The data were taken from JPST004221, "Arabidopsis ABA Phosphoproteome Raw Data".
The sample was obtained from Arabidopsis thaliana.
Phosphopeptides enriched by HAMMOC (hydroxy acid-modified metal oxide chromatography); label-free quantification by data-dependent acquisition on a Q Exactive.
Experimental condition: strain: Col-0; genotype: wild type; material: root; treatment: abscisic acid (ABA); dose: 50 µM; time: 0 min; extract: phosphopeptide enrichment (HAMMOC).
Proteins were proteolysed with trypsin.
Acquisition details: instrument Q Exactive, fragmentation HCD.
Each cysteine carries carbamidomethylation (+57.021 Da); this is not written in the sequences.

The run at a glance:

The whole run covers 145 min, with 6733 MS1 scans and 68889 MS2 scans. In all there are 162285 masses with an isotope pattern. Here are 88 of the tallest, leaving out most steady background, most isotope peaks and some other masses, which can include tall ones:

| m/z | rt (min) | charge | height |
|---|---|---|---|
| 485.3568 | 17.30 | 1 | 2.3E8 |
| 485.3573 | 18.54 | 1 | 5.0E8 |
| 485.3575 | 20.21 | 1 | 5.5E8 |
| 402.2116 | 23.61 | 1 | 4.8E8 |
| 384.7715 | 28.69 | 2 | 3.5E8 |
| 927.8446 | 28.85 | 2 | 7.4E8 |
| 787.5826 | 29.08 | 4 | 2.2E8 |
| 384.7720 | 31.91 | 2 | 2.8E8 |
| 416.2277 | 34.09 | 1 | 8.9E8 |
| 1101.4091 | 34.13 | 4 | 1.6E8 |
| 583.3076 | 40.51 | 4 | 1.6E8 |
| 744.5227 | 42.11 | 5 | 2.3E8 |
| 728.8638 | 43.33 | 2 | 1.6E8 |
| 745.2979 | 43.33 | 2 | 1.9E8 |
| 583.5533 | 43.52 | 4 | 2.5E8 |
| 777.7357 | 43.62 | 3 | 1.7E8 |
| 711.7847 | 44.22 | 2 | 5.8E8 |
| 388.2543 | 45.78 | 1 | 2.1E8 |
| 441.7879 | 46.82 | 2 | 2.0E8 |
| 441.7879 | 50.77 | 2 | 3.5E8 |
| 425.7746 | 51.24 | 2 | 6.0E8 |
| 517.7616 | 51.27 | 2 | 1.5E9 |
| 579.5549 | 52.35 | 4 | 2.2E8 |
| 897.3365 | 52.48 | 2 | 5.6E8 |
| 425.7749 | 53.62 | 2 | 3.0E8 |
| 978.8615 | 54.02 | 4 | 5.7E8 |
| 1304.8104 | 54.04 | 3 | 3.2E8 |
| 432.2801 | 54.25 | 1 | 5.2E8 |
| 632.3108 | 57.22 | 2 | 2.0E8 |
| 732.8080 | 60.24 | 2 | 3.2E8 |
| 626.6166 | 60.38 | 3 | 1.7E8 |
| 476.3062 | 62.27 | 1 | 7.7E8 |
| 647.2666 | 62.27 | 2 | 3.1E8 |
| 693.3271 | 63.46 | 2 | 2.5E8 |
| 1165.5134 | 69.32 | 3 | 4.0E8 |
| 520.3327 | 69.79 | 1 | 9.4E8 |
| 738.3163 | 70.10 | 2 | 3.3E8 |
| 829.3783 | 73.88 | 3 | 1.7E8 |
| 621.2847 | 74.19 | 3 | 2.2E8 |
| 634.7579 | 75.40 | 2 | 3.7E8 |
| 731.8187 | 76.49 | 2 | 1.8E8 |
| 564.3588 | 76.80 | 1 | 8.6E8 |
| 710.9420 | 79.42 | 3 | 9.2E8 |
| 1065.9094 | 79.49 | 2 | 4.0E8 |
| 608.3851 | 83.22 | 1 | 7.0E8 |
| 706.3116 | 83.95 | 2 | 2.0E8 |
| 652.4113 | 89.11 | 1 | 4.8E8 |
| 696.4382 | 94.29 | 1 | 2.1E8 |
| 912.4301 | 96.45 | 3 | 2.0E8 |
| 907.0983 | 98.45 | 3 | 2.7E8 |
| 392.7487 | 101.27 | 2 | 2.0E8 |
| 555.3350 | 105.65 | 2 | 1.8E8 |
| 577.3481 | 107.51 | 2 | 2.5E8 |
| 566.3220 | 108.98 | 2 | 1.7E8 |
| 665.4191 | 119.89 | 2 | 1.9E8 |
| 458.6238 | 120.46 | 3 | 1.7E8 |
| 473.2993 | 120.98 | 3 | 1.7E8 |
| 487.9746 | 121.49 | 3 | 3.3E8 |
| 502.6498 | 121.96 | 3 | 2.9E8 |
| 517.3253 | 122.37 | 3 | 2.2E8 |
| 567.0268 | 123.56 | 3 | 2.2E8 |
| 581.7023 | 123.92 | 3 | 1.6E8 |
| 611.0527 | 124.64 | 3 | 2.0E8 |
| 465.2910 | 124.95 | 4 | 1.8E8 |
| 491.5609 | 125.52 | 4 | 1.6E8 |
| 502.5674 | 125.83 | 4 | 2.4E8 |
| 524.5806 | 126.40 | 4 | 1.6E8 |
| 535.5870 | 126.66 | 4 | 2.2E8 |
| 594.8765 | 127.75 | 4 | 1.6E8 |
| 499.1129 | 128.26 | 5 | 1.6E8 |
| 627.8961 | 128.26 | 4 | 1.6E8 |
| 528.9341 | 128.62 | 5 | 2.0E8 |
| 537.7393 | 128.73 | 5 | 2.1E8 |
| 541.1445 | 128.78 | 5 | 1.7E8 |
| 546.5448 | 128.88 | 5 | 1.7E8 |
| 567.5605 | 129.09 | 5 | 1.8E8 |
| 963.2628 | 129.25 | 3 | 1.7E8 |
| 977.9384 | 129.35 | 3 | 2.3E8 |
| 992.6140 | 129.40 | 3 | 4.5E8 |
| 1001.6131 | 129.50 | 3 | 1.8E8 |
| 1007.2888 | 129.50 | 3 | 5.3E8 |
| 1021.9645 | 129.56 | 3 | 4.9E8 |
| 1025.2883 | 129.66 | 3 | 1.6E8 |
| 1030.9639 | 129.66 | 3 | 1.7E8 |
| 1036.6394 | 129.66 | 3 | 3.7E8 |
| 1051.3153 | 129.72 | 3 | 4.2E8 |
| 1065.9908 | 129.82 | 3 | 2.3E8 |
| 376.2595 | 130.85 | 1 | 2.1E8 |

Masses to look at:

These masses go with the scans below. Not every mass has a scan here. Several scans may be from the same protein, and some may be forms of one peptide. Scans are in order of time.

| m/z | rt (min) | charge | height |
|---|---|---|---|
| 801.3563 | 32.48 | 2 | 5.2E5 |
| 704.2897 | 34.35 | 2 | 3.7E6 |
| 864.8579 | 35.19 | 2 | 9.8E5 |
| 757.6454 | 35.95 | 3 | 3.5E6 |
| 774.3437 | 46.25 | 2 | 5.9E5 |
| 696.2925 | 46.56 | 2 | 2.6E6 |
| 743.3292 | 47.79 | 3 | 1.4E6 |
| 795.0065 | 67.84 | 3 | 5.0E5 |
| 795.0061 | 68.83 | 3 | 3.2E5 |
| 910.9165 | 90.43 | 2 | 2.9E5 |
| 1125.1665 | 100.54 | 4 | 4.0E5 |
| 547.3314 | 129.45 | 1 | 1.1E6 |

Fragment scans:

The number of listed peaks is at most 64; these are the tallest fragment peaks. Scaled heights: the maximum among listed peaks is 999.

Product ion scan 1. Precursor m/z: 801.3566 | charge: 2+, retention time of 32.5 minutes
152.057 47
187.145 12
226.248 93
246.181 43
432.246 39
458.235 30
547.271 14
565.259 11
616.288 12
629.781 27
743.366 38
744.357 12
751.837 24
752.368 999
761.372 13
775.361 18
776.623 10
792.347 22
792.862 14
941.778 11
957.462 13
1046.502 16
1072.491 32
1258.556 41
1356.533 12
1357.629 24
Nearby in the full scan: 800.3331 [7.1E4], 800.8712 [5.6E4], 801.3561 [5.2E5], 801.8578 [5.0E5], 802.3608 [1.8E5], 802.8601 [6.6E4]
Peak identities:
ion	m/z
y2	246.18
y4	432.25
y5	547.27
b4	458.24
b7	775.36
b12	1356.53
y6-H3PO4	616.29
y10-H3PO4	1046.50
b9-H3PO4	957.46
b10-H3PO4	1072.49
b11-H3PO4^2+	565.26
b12-H3PO4	1258.56
b12-H3PO4^2+	629.78
b13-H3PO4	1357.63
precursor-H3PO4^2+	752.37
precursor-H2O^2+	792.35
Proposed peptides: {"RVSDTSELS[Phospho]DGEVK": "98%"}
Source protein: Phenazine biosynthesis PhzC/PhzF protein (DAAR2, F4JHW1)

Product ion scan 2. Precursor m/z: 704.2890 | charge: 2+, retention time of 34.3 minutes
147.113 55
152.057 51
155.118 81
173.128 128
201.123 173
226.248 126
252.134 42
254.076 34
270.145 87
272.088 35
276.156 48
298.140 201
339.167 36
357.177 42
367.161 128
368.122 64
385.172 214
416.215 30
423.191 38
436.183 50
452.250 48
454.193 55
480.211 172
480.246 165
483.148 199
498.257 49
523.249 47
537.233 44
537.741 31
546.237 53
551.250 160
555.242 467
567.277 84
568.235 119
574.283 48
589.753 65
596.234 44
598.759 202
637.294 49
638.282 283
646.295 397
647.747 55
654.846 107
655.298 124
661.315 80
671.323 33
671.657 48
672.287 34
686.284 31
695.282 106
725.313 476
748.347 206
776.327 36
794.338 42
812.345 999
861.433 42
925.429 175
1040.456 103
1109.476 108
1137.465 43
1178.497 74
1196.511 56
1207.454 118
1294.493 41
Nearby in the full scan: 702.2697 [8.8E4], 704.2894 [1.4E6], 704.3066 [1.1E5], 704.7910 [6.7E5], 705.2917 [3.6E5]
Peak identities:
ion	m/z
y1	147.11
y2	276.16
y3	423.19
y4	480.21
y5	551.25
y6	638.28
y7	725.31
y8	812.35
y9	925.43
y10	1040.46
y11	1207.45
y12	1294.49
y12^2+	647.75
b2	201.12
b3	368.12
b4	483.15
b5	596.23
y4-CH4SO	416.22
y6-CH4SO	574.28
y7-CH4SO	661.32
y8-CH4SO	748.35
y8-H2O	794.34
y9-CH4SO	861.43
y11-H3PO4	1109.48
y11-H3PO4^2+	555.24
y12-H3PO4	1196.51
y12-H3PO4^2+	598.76
b3-H3PO4	270.15
b4-H3PO4	385.17
b5-H3PO4	498.26
a2	173.13
a5	568.24
precursor-H3PO4^2+	655.30
precursor-CH4SO^2+	672.29
precursor-H2O^2+	695.28
Proposed peptides: {"LSS[Phospho]DLSSSAGM[Oxidation]EK": "99%"}
Source protein: COP1-interacting protein 7 (C24_LOCUS12611, A0A5S9XDF1)

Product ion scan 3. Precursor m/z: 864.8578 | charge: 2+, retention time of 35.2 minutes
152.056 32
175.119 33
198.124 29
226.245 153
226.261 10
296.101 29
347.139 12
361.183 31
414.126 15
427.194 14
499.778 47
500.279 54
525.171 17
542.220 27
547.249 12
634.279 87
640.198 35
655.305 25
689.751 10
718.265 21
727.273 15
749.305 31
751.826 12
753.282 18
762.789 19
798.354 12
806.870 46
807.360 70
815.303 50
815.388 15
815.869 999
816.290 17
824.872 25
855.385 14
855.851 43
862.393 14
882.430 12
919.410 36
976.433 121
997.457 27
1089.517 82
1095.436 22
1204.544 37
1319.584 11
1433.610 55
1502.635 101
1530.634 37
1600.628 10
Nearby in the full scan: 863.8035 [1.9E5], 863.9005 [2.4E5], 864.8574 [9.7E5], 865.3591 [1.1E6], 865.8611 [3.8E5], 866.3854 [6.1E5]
Peak identities:
ion	m/z
y1	175.12
y3	361.18
y5	547.25
y6	634.28
y7	749.31
y8	862.39
y9	919.41
y10	976.43
y11	1089.52
y12	1204.54
y15	1433.61
b2	296.10
b5	525.17
b6	640.20
b7	753.28
b11	1095.44
y16-H3PO4	1502.64
y16-H3PO4^2+	751.83
b2-H3PO4	198.12
b5-H3PO4	427.19
b6-H3PO4	542.22
b7-H3PO4	655.31
b10-H3PO4	882.43
b11-H3PO4	997.46
precursor-H3PO4^2+	815.87
precursor-H2O^2+	855.85
Proposed peptides: {"KS[Phospho]GGDDIGGLDSGEGER": "99%"}
Source protein: Isoform 2 of Auxin efflux carrier component 4 (PIN4, Q8RWZ6-2)

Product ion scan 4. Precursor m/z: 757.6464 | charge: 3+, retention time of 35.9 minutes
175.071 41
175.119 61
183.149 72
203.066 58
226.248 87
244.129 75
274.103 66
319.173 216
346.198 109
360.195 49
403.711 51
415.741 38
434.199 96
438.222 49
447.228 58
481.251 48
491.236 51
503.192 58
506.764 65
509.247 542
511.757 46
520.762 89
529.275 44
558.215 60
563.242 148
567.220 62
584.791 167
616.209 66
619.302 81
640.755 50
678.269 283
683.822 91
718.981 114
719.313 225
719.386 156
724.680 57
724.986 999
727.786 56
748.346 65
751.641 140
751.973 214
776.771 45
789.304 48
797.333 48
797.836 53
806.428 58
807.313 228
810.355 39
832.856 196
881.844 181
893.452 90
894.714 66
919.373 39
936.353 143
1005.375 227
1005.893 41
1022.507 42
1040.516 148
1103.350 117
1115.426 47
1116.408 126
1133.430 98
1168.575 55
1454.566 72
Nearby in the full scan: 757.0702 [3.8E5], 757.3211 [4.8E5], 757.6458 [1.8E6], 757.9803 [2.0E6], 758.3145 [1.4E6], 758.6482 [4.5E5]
Peak identities:
ion	m/z
y1	175.12
y3	319.17
y4	434.20
y5	563.24
y6	678.27
y7	807.31
y8	936.35
y9	1103.35
y10^2+	616.21
y13^2+	776.77
y15^2+	881.84
b2	244.13
b4	509.25
b6	719.39
b6^2+	360.20
b7^2+	403.71
b8	893.45
b8^2+	447.23
b9	1040.52
b9^2+	520.76
b10	1168.58
b10^2+	584.79
b13^2+	797.33
b15^2+	919.37
y7-H2O	789.30
y9-H3PO4^2+	503.19
y10-H3PO4	1133.43
y10-H3PO4^2+	567.22
y11-H3PO4^2+	640.76
y13-H3PO4	1454.57
y13-H3PO4^2+	727.79
y15-H3PO4^2+	832.86
y17-NH3^2+	1005.89
b4-H2O	491.24
b8-H2O^2+	438.22
b9-H2O	1022.51
b9-H2O^2+	511.76
b11-H3PO4^2+	619.30
b12-H3PO4^2+	683.82
b13-H3PO4^2+	748.35
a4	481.25
precursor-H3PO4^3+	724.99
precursor-H2O^3+	751.64
precursor-NH3^3+	751.97
internal SS	175.07
b13^2+ M+1	797.84
Proposed peptides: {"KDQHPISSFQS[Phospho]EEDEDGSR": "99%"}
Source protein: COP1-interacting protein 7 (C24_LOCUS12611, A0A5S9XDF1)

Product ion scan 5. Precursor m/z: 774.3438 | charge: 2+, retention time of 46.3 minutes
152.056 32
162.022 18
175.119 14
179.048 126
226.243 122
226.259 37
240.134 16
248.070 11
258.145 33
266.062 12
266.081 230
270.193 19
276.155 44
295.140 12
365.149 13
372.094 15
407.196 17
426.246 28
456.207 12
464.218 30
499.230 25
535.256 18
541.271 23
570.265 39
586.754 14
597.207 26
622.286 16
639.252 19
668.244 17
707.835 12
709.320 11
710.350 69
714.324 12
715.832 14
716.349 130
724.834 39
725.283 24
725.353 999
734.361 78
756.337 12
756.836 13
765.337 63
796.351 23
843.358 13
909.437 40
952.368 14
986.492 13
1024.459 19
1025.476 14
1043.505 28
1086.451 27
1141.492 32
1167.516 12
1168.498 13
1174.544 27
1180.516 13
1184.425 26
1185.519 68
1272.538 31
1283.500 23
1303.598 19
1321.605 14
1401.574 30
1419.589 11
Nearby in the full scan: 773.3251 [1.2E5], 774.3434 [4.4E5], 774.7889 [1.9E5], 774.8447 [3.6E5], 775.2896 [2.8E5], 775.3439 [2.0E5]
Peak identities:
ion	m/z
y2	276.16
y3	407.20
y4	464.22
y5	535.26
y6	622.29
y7	709.32
y8	796.35
y9	909.44
y10	1024.46
b2	270.19
b5	639.25
b11	1141.49
b12	1272.54
b13	1401.57
y2-H2O	258.15
y12-H3PO4	1180.52
b4-H3PO4	426.25
b5-H3PO4	541.27
b10-H3PO4	986.49
b11-H3PO4	1043.51
b12-H3PO4	1174.54
b13-H3PO4	1303.60
precursor-H3PO4^2+	725.35
precursor-H2O^2+	765.34
Proposed peptides: {"RLSS[Phospho]DLSSSAGMEK": "50%", "RLS[Phospho]SDLSSSAGMEK": "45%"}
The fragments leave the site open.
Source protein: COP1-interacting protein 7 (C24_LOCUS12611, A0A5S9XDF1)

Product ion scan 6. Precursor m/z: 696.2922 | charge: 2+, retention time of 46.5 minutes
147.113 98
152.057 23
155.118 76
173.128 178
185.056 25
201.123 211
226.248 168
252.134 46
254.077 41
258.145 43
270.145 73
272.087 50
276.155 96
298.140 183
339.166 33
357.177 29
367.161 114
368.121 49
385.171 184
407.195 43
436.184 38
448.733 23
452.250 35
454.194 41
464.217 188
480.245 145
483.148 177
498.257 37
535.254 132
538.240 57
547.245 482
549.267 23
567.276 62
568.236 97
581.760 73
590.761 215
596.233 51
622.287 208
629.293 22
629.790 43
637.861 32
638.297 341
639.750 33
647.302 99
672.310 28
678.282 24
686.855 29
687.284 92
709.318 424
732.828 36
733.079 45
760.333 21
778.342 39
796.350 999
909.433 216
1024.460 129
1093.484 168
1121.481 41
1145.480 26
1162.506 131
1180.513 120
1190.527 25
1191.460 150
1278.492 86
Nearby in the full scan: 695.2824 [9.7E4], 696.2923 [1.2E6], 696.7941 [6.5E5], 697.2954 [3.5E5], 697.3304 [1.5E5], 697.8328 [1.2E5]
Compared with scan 2, this peptide measures about 15.99 Da lighter. Recurring here: that scan's b2, b3, b4, b5, y1 and y2. Moved by the same mass: that scan's y3 to 407.20, y4 to 464.22, y5 to 535.25, y6 to 622.29, y7 to 709.32.
Peak identities:
ion	m/z
y1	147.11
y2	276.16
y3	407.20
y4	464.22
y5	535.25
y6	622.29
y7	709.32
y8	796.35
y9	909.43
y10	1024.46
y11	1191.46
y12	1278.49
y12^2+	639.75
b2	201.12
b3	368.12
b4	483.15
b5	596.23
y2-H2O	258.15
y8-H2O	778.34
y11-H3PO4	1093.48
y11-H3PO4^2+	547.25
y12-H3PO4	1180.51
y12-H3PO4^2+	590.76
b3-H3PO4	270.15
b4-H3PO4	385.17
b5-H3PO4	498.26
a2	173.13
a5	568.24
precursor-H3PO4^2+	647.30
precursor-H2O^2+	687.28
Proposed peptides: {"LSS[Phospho]DLSSSAGMEK": "99%"}
Source protein: COP1-interacting protein 7 (C24_LOCUS12611, A0A5S9XDF1)

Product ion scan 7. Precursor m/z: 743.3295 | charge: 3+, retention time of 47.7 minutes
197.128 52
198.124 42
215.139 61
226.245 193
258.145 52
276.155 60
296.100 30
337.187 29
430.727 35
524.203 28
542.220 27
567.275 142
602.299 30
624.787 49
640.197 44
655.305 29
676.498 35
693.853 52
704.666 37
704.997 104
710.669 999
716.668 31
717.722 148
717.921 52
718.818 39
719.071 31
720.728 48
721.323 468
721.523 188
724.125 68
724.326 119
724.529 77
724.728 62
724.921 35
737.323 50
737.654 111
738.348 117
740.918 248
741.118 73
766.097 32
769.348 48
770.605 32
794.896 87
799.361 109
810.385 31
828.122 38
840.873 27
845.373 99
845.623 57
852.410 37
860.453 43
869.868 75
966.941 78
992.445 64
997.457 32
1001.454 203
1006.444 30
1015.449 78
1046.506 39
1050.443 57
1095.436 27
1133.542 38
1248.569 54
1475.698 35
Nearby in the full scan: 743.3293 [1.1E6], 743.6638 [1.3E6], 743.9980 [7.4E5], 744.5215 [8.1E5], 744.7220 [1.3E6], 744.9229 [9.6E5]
Against scan 3, the neutral mass is about 499.27 Da heavier. The peaks in common include that scan's b2, b6 and b11. Shifted by that mass: scan 3's y3 to 860.45 (y7 here), y5 to 1046.51 (y9 here), y6 to 1133.54 (y10 here), y7 to 1248.57 (y11 here), y10 to 1475.70 (y14 here).
Peak identities:
ion	m/z
y2	276.16
y7	860.45
y7^2+	430.73
y9	1046.51
y10	1133.54
y10^2+	567.28
y11	1248.57
y11^2+	624.79
y14	1475.70
y14^2+	738.35
y15^2+	794.90
y16^2+	852.41
y19^2+	966.94
y20^2+	1050.44
b2	296.10
b6	640.20
b11	1095.44
y2-H2O	258.15
y20-H3PO4^2+	1001.45
b2-H3PO4	198.12
b6-H3PO4	542.22
b7-H3PO4	655.31
b9-H3PO4	769.35
b11-H3PO4	997.46
b20-H3PO4^2+	992.45
precursor-H3PO4^3+	710.67
precursor-H2O^3+	737.32
precursor-NH3^3+	737.65
Proposed peptides: {"KS[Phospho]GGDDIGGLDSGEGEREIEK": "99%"}
Source protein: Isoform 2 of Auxin efflux carrier component 4 (PIN4, Q8RWZ6-2)

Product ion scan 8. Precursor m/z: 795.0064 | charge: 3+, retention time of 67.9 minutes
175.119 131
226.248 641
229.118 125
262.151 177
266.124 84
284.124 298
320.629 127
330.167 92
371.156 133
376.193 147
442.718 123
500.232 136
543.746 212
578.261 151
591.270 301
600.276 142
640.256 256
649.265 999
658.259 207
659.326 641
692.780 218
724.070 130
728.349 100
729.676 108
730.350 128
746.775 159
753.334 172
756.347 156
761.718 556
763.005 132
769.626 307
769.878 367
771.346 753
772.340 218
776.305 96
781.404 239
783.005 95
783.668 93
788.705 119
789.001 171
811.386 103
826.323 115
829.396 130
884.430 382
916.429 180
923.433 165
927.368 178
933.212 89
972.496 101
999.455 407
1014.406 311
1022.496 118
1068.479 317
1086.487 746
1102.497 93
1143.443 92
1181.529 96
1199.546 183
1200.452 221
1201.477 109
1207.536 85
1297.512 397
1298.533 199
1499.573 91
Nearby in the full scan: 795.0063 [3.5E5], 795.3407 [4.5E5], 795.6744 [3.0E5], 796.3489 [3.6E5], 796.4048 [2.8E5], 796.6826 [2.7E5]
Peak identities:
ion	m/z
y1	175.12
y2	262.15
y3	376.19
y5	659.33
y5^2+	330.17
y6	826.32
y7	927.37
y8	1014.41
y9	1143.44
y11	1297.51
y11^2+	649.27
y12^2+	692.78
y13	1499.57
b2	266.12
b6	658.26
b7	771.35
b8	884.43
b8^2+	442.72
b9	999.46
b9^2+	500.23
b10	1086.49
b10^2+	543.75
y6-H3PO4	728.35
y7-H3PO4	829.40
y8-H3PO4	916.43
y10-H3PO4	1102.50
y11-H3PO4	1199.55
y11-H3PO4^2+	600.28
b6-H2O	640.26
b6-H2O^2+	320.63
b7-H2O	753.33
b10-H2O	1068.48
precursor-H2O^3+	789.00
internal LD	229.12
internal PGE	284.12
internal SPGE	371.16
Proposed peptides: {"HQTM[Oxidation]GSILDSPGESTS[Phospho]PWNSR": "99%"}
Source protein: COP1-interacting protein 7 (C24_LOCUS12611, A0A5S9XDF1)

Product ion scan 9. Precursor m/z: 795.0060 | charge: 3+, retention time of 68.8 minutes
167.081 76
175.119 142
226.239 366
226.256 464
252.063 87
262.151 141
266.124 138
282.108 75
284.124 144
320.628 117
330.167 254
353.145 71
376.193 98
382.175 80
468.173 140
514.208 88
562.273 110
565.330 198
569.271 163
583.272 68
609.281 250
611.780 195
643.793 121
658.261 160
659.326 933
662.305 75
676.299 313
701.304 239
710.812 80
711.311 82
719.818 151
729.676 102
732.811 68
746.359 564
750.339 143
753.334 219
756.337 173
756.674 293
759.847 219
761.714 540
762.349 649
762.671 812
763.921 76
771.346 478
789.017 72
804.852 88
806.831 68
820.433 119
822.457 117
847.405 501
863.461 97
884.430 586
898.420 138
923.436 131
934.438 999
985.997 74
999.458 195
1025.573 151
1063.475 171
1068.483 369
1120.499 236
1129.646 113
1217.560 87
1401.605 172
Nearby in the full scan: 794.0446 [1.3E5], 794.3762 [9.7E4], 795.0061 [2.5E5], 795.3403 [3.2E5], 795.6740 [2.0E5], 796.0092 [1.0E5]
The same precursor as scan 8. A modification may sit on another residue here, which would move the fragments between the two sites. The peaks in common include that scan's b7, b8, b9, y1, y2, y3, y5 and y5^2+.
Peak identities:
ion	m/z
y1	175.12
y2	262.15
y3	376.19
y4	562.27
y5	659.33
y5^2+	330.17
y6	746.36
y7	847.41
y8	934.44
y9	1063.48
y10	1120.50
y11	1217.56
y11^2+	609.28
y14^2+	806.83
b2	266.12
b4	514.21
b6	658.26
b7	771.35
b8	884.43
b9	999.46
y12-H3PO4^2+	643.79
y13-H3PO4	1401.61
y13-H3PO4^2+	701.30
b6-H2O^2+	320.63
b7-H2O	753.33
b8-CH4SO	820.43
b10-H3PO4	1068.48
b11-H3PO4^2+	583.27
b12-H3PO4^2+	611.78
b13-H3PO4^2+	676.30
b14-H3PO4^2+	719.82
precursor-H3PO4^3+	762.35
internal PGE	284.12
Proposed peptides: {"HQTM[Oxidation]GSILDS[Phospho]PGESTSPWNSR": "99%"}
Source protein: COP1-interacting protein 7 (C24_LOCUS12611, A0A5S9XDF1)

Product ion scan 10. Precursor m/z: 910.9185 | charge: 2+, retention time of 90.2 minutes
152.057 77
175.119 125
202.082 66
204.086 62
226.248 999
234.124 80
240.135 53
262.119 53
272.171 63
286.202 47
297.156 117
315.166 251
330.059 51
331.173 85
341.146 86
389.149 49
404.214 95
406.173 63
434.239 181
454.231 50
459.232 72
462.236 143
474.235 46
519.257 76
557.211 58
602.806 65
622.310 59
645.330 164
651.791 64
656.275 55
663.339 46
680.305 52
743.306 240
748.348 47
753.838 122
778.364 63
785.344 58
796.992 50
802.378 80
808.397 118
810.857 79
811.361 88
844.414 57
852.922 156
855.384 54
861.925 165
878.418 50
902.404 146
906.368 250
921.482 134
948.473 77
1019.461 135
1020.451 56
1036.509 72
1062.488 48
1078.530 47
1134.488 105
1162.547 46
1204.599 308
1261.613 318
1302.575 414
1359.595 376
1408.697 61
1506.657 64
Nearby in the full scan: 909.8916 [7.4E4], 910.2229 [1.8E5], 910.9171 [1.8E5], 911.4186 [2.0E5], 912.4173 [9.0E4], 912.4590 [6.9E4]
Peak identities:
ion	m/z
y1	175.12
y4	557.21
y5	656.28
y6	743.31
y7	906.37
y8	1019.46
y9	1134.49
y11	1302.58
y11^2+	651.79
y12	1359.60
y12^2+	680.31
y13	1506.66
y13^2+	753.84
y14^2+	810.86
b3	315.17
b4	462.24
b5	519.26
b8	802.38
b10	1078.53
y3-H3PO4	331.17
y4-H3PO4	459.23
y6-H3PO4	645.33
y7-H3PO4	808.40
y8-H3PO4	921.48
y9-H3PO4	1036.51
y11-H3PO4	1204.60
y11-H3PO4^2+	602.81
y12-H3PO4	1261.61
y13-H3PO4	1408.70
b3-H2O	297.16
b8-NH3	785.34
a4	434.24
precursor-H3PO4^2+	861.93
precursor-NH3^2+	902.40
internal SN	202.08
internal NF-CO	234.12
internal NF	262.12
internal GPAD	341.15
internal SNFG	406.17
y14^2+ M+1	811.36
Proposed peptides: {"LSNFGPADLYSVQSS[Phospho]R": "70%", "LSNFGPADLYSVQS[Phospho]SR": "30%"}
The fragments leave the site open.
Source protein: Isoform 2 of Auxin efflux carrier component 4 (PIN4, Q8RWZ6-2) (or a close relative)

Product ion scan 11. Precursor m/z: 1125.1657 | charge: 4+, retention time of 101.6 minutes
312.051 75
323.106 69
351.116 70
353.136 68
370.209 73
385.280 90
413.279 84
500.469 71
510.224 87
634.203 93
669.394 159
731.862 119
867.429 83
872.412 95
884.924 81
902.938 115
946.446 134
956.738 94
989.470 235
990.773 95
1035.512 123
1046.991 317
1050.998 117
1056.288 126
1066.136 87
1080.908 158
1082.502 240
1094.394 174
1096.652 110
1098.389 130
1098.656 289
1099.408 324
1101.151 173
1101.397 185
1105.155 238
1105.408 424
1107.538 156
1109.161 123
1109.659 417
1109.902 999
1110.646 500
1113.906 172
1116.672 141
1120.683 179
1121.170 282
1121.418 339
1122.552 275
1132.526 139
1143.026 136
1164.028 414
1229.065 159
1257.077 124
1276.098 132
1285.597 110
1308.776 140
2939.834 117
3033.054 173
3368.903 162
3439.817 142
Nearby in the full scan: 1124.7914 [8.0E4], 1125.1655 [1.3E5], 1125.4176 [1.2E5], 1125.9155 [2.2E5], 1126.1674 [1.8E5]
Peak identities: none made
Proposed peptides: no peptide assigned

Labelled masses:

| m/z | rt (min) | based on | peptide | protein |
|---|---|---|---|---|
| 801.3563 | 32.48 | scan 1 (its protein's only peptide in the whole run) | RVSDTSELS[Phospho]DGEVK | DAAR2 (rests on one peptide) |
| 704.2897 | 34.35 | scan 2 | LSS[Phospho]DLSSSAGM[Oxidation]EK | COP1-interacting protein 7 (A0A5S9XDF1) |
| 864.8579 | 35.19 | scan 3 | KS[Phospho]GGDDIGGLDSGEGER | PIN4 |
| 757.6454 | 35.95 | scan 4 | KDQHPISSFQS[Phospho]EEDEDGSR | COP1-interacting protein 7 (A0A5S9XDF1) |
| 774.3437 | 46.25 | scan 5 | RLSS[Phospho]DLSSSAGMEK (site uncertain) | COP1-interacting protein 7 (A0A5S9XDF1) |
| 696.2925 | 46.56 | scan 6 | LSS[Phospho]DLSSSAGMEK | COP1-interacting protein 7 (A0A5S9XDF1) |
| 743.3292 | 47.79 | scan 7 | KS[Phospho]GGDDIGGLDSGEGEREIEK | PIN4 |
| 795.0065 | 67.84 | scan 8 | HQTM[Oxidation]GSILDSPGESTS[Phospho]PWNSR | COP1-interacting protein 7 (A0A5S9XDF1) |
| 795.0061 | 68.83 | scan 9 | HQTM[Oxidation]GSILDS[Phospho]PGESTSPWNSR | COP1-interacting protein 7 (A0A5S9XDF1) |
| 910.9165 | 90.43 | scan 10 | LSNFGPADLYSVQSS[Phospho]R (site uncertain) | PIN4 (or a close relative) |
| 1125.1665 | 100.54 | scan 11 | unknown | - |
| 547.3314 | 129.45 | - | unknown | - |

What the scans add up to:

- Scans 2, 4, 5, 6, 8 and 9: 4 peptides of COP1-interacting protein 7 (C24_LOCUS12611, A0A5S9XDF1). These scans cover residues 357-370, 848-866 and 1092-1112 of its 1329 residues.
- Scans 3, 7 and 10: 3 peptides of Isoform 2 of Auxin efflux carrier component 4 (PIN4, Q8RWZ6-2). These scans cover residues 258-273 and 394-414 of its 612 residues. 1 of the peptides could also come from a close relative.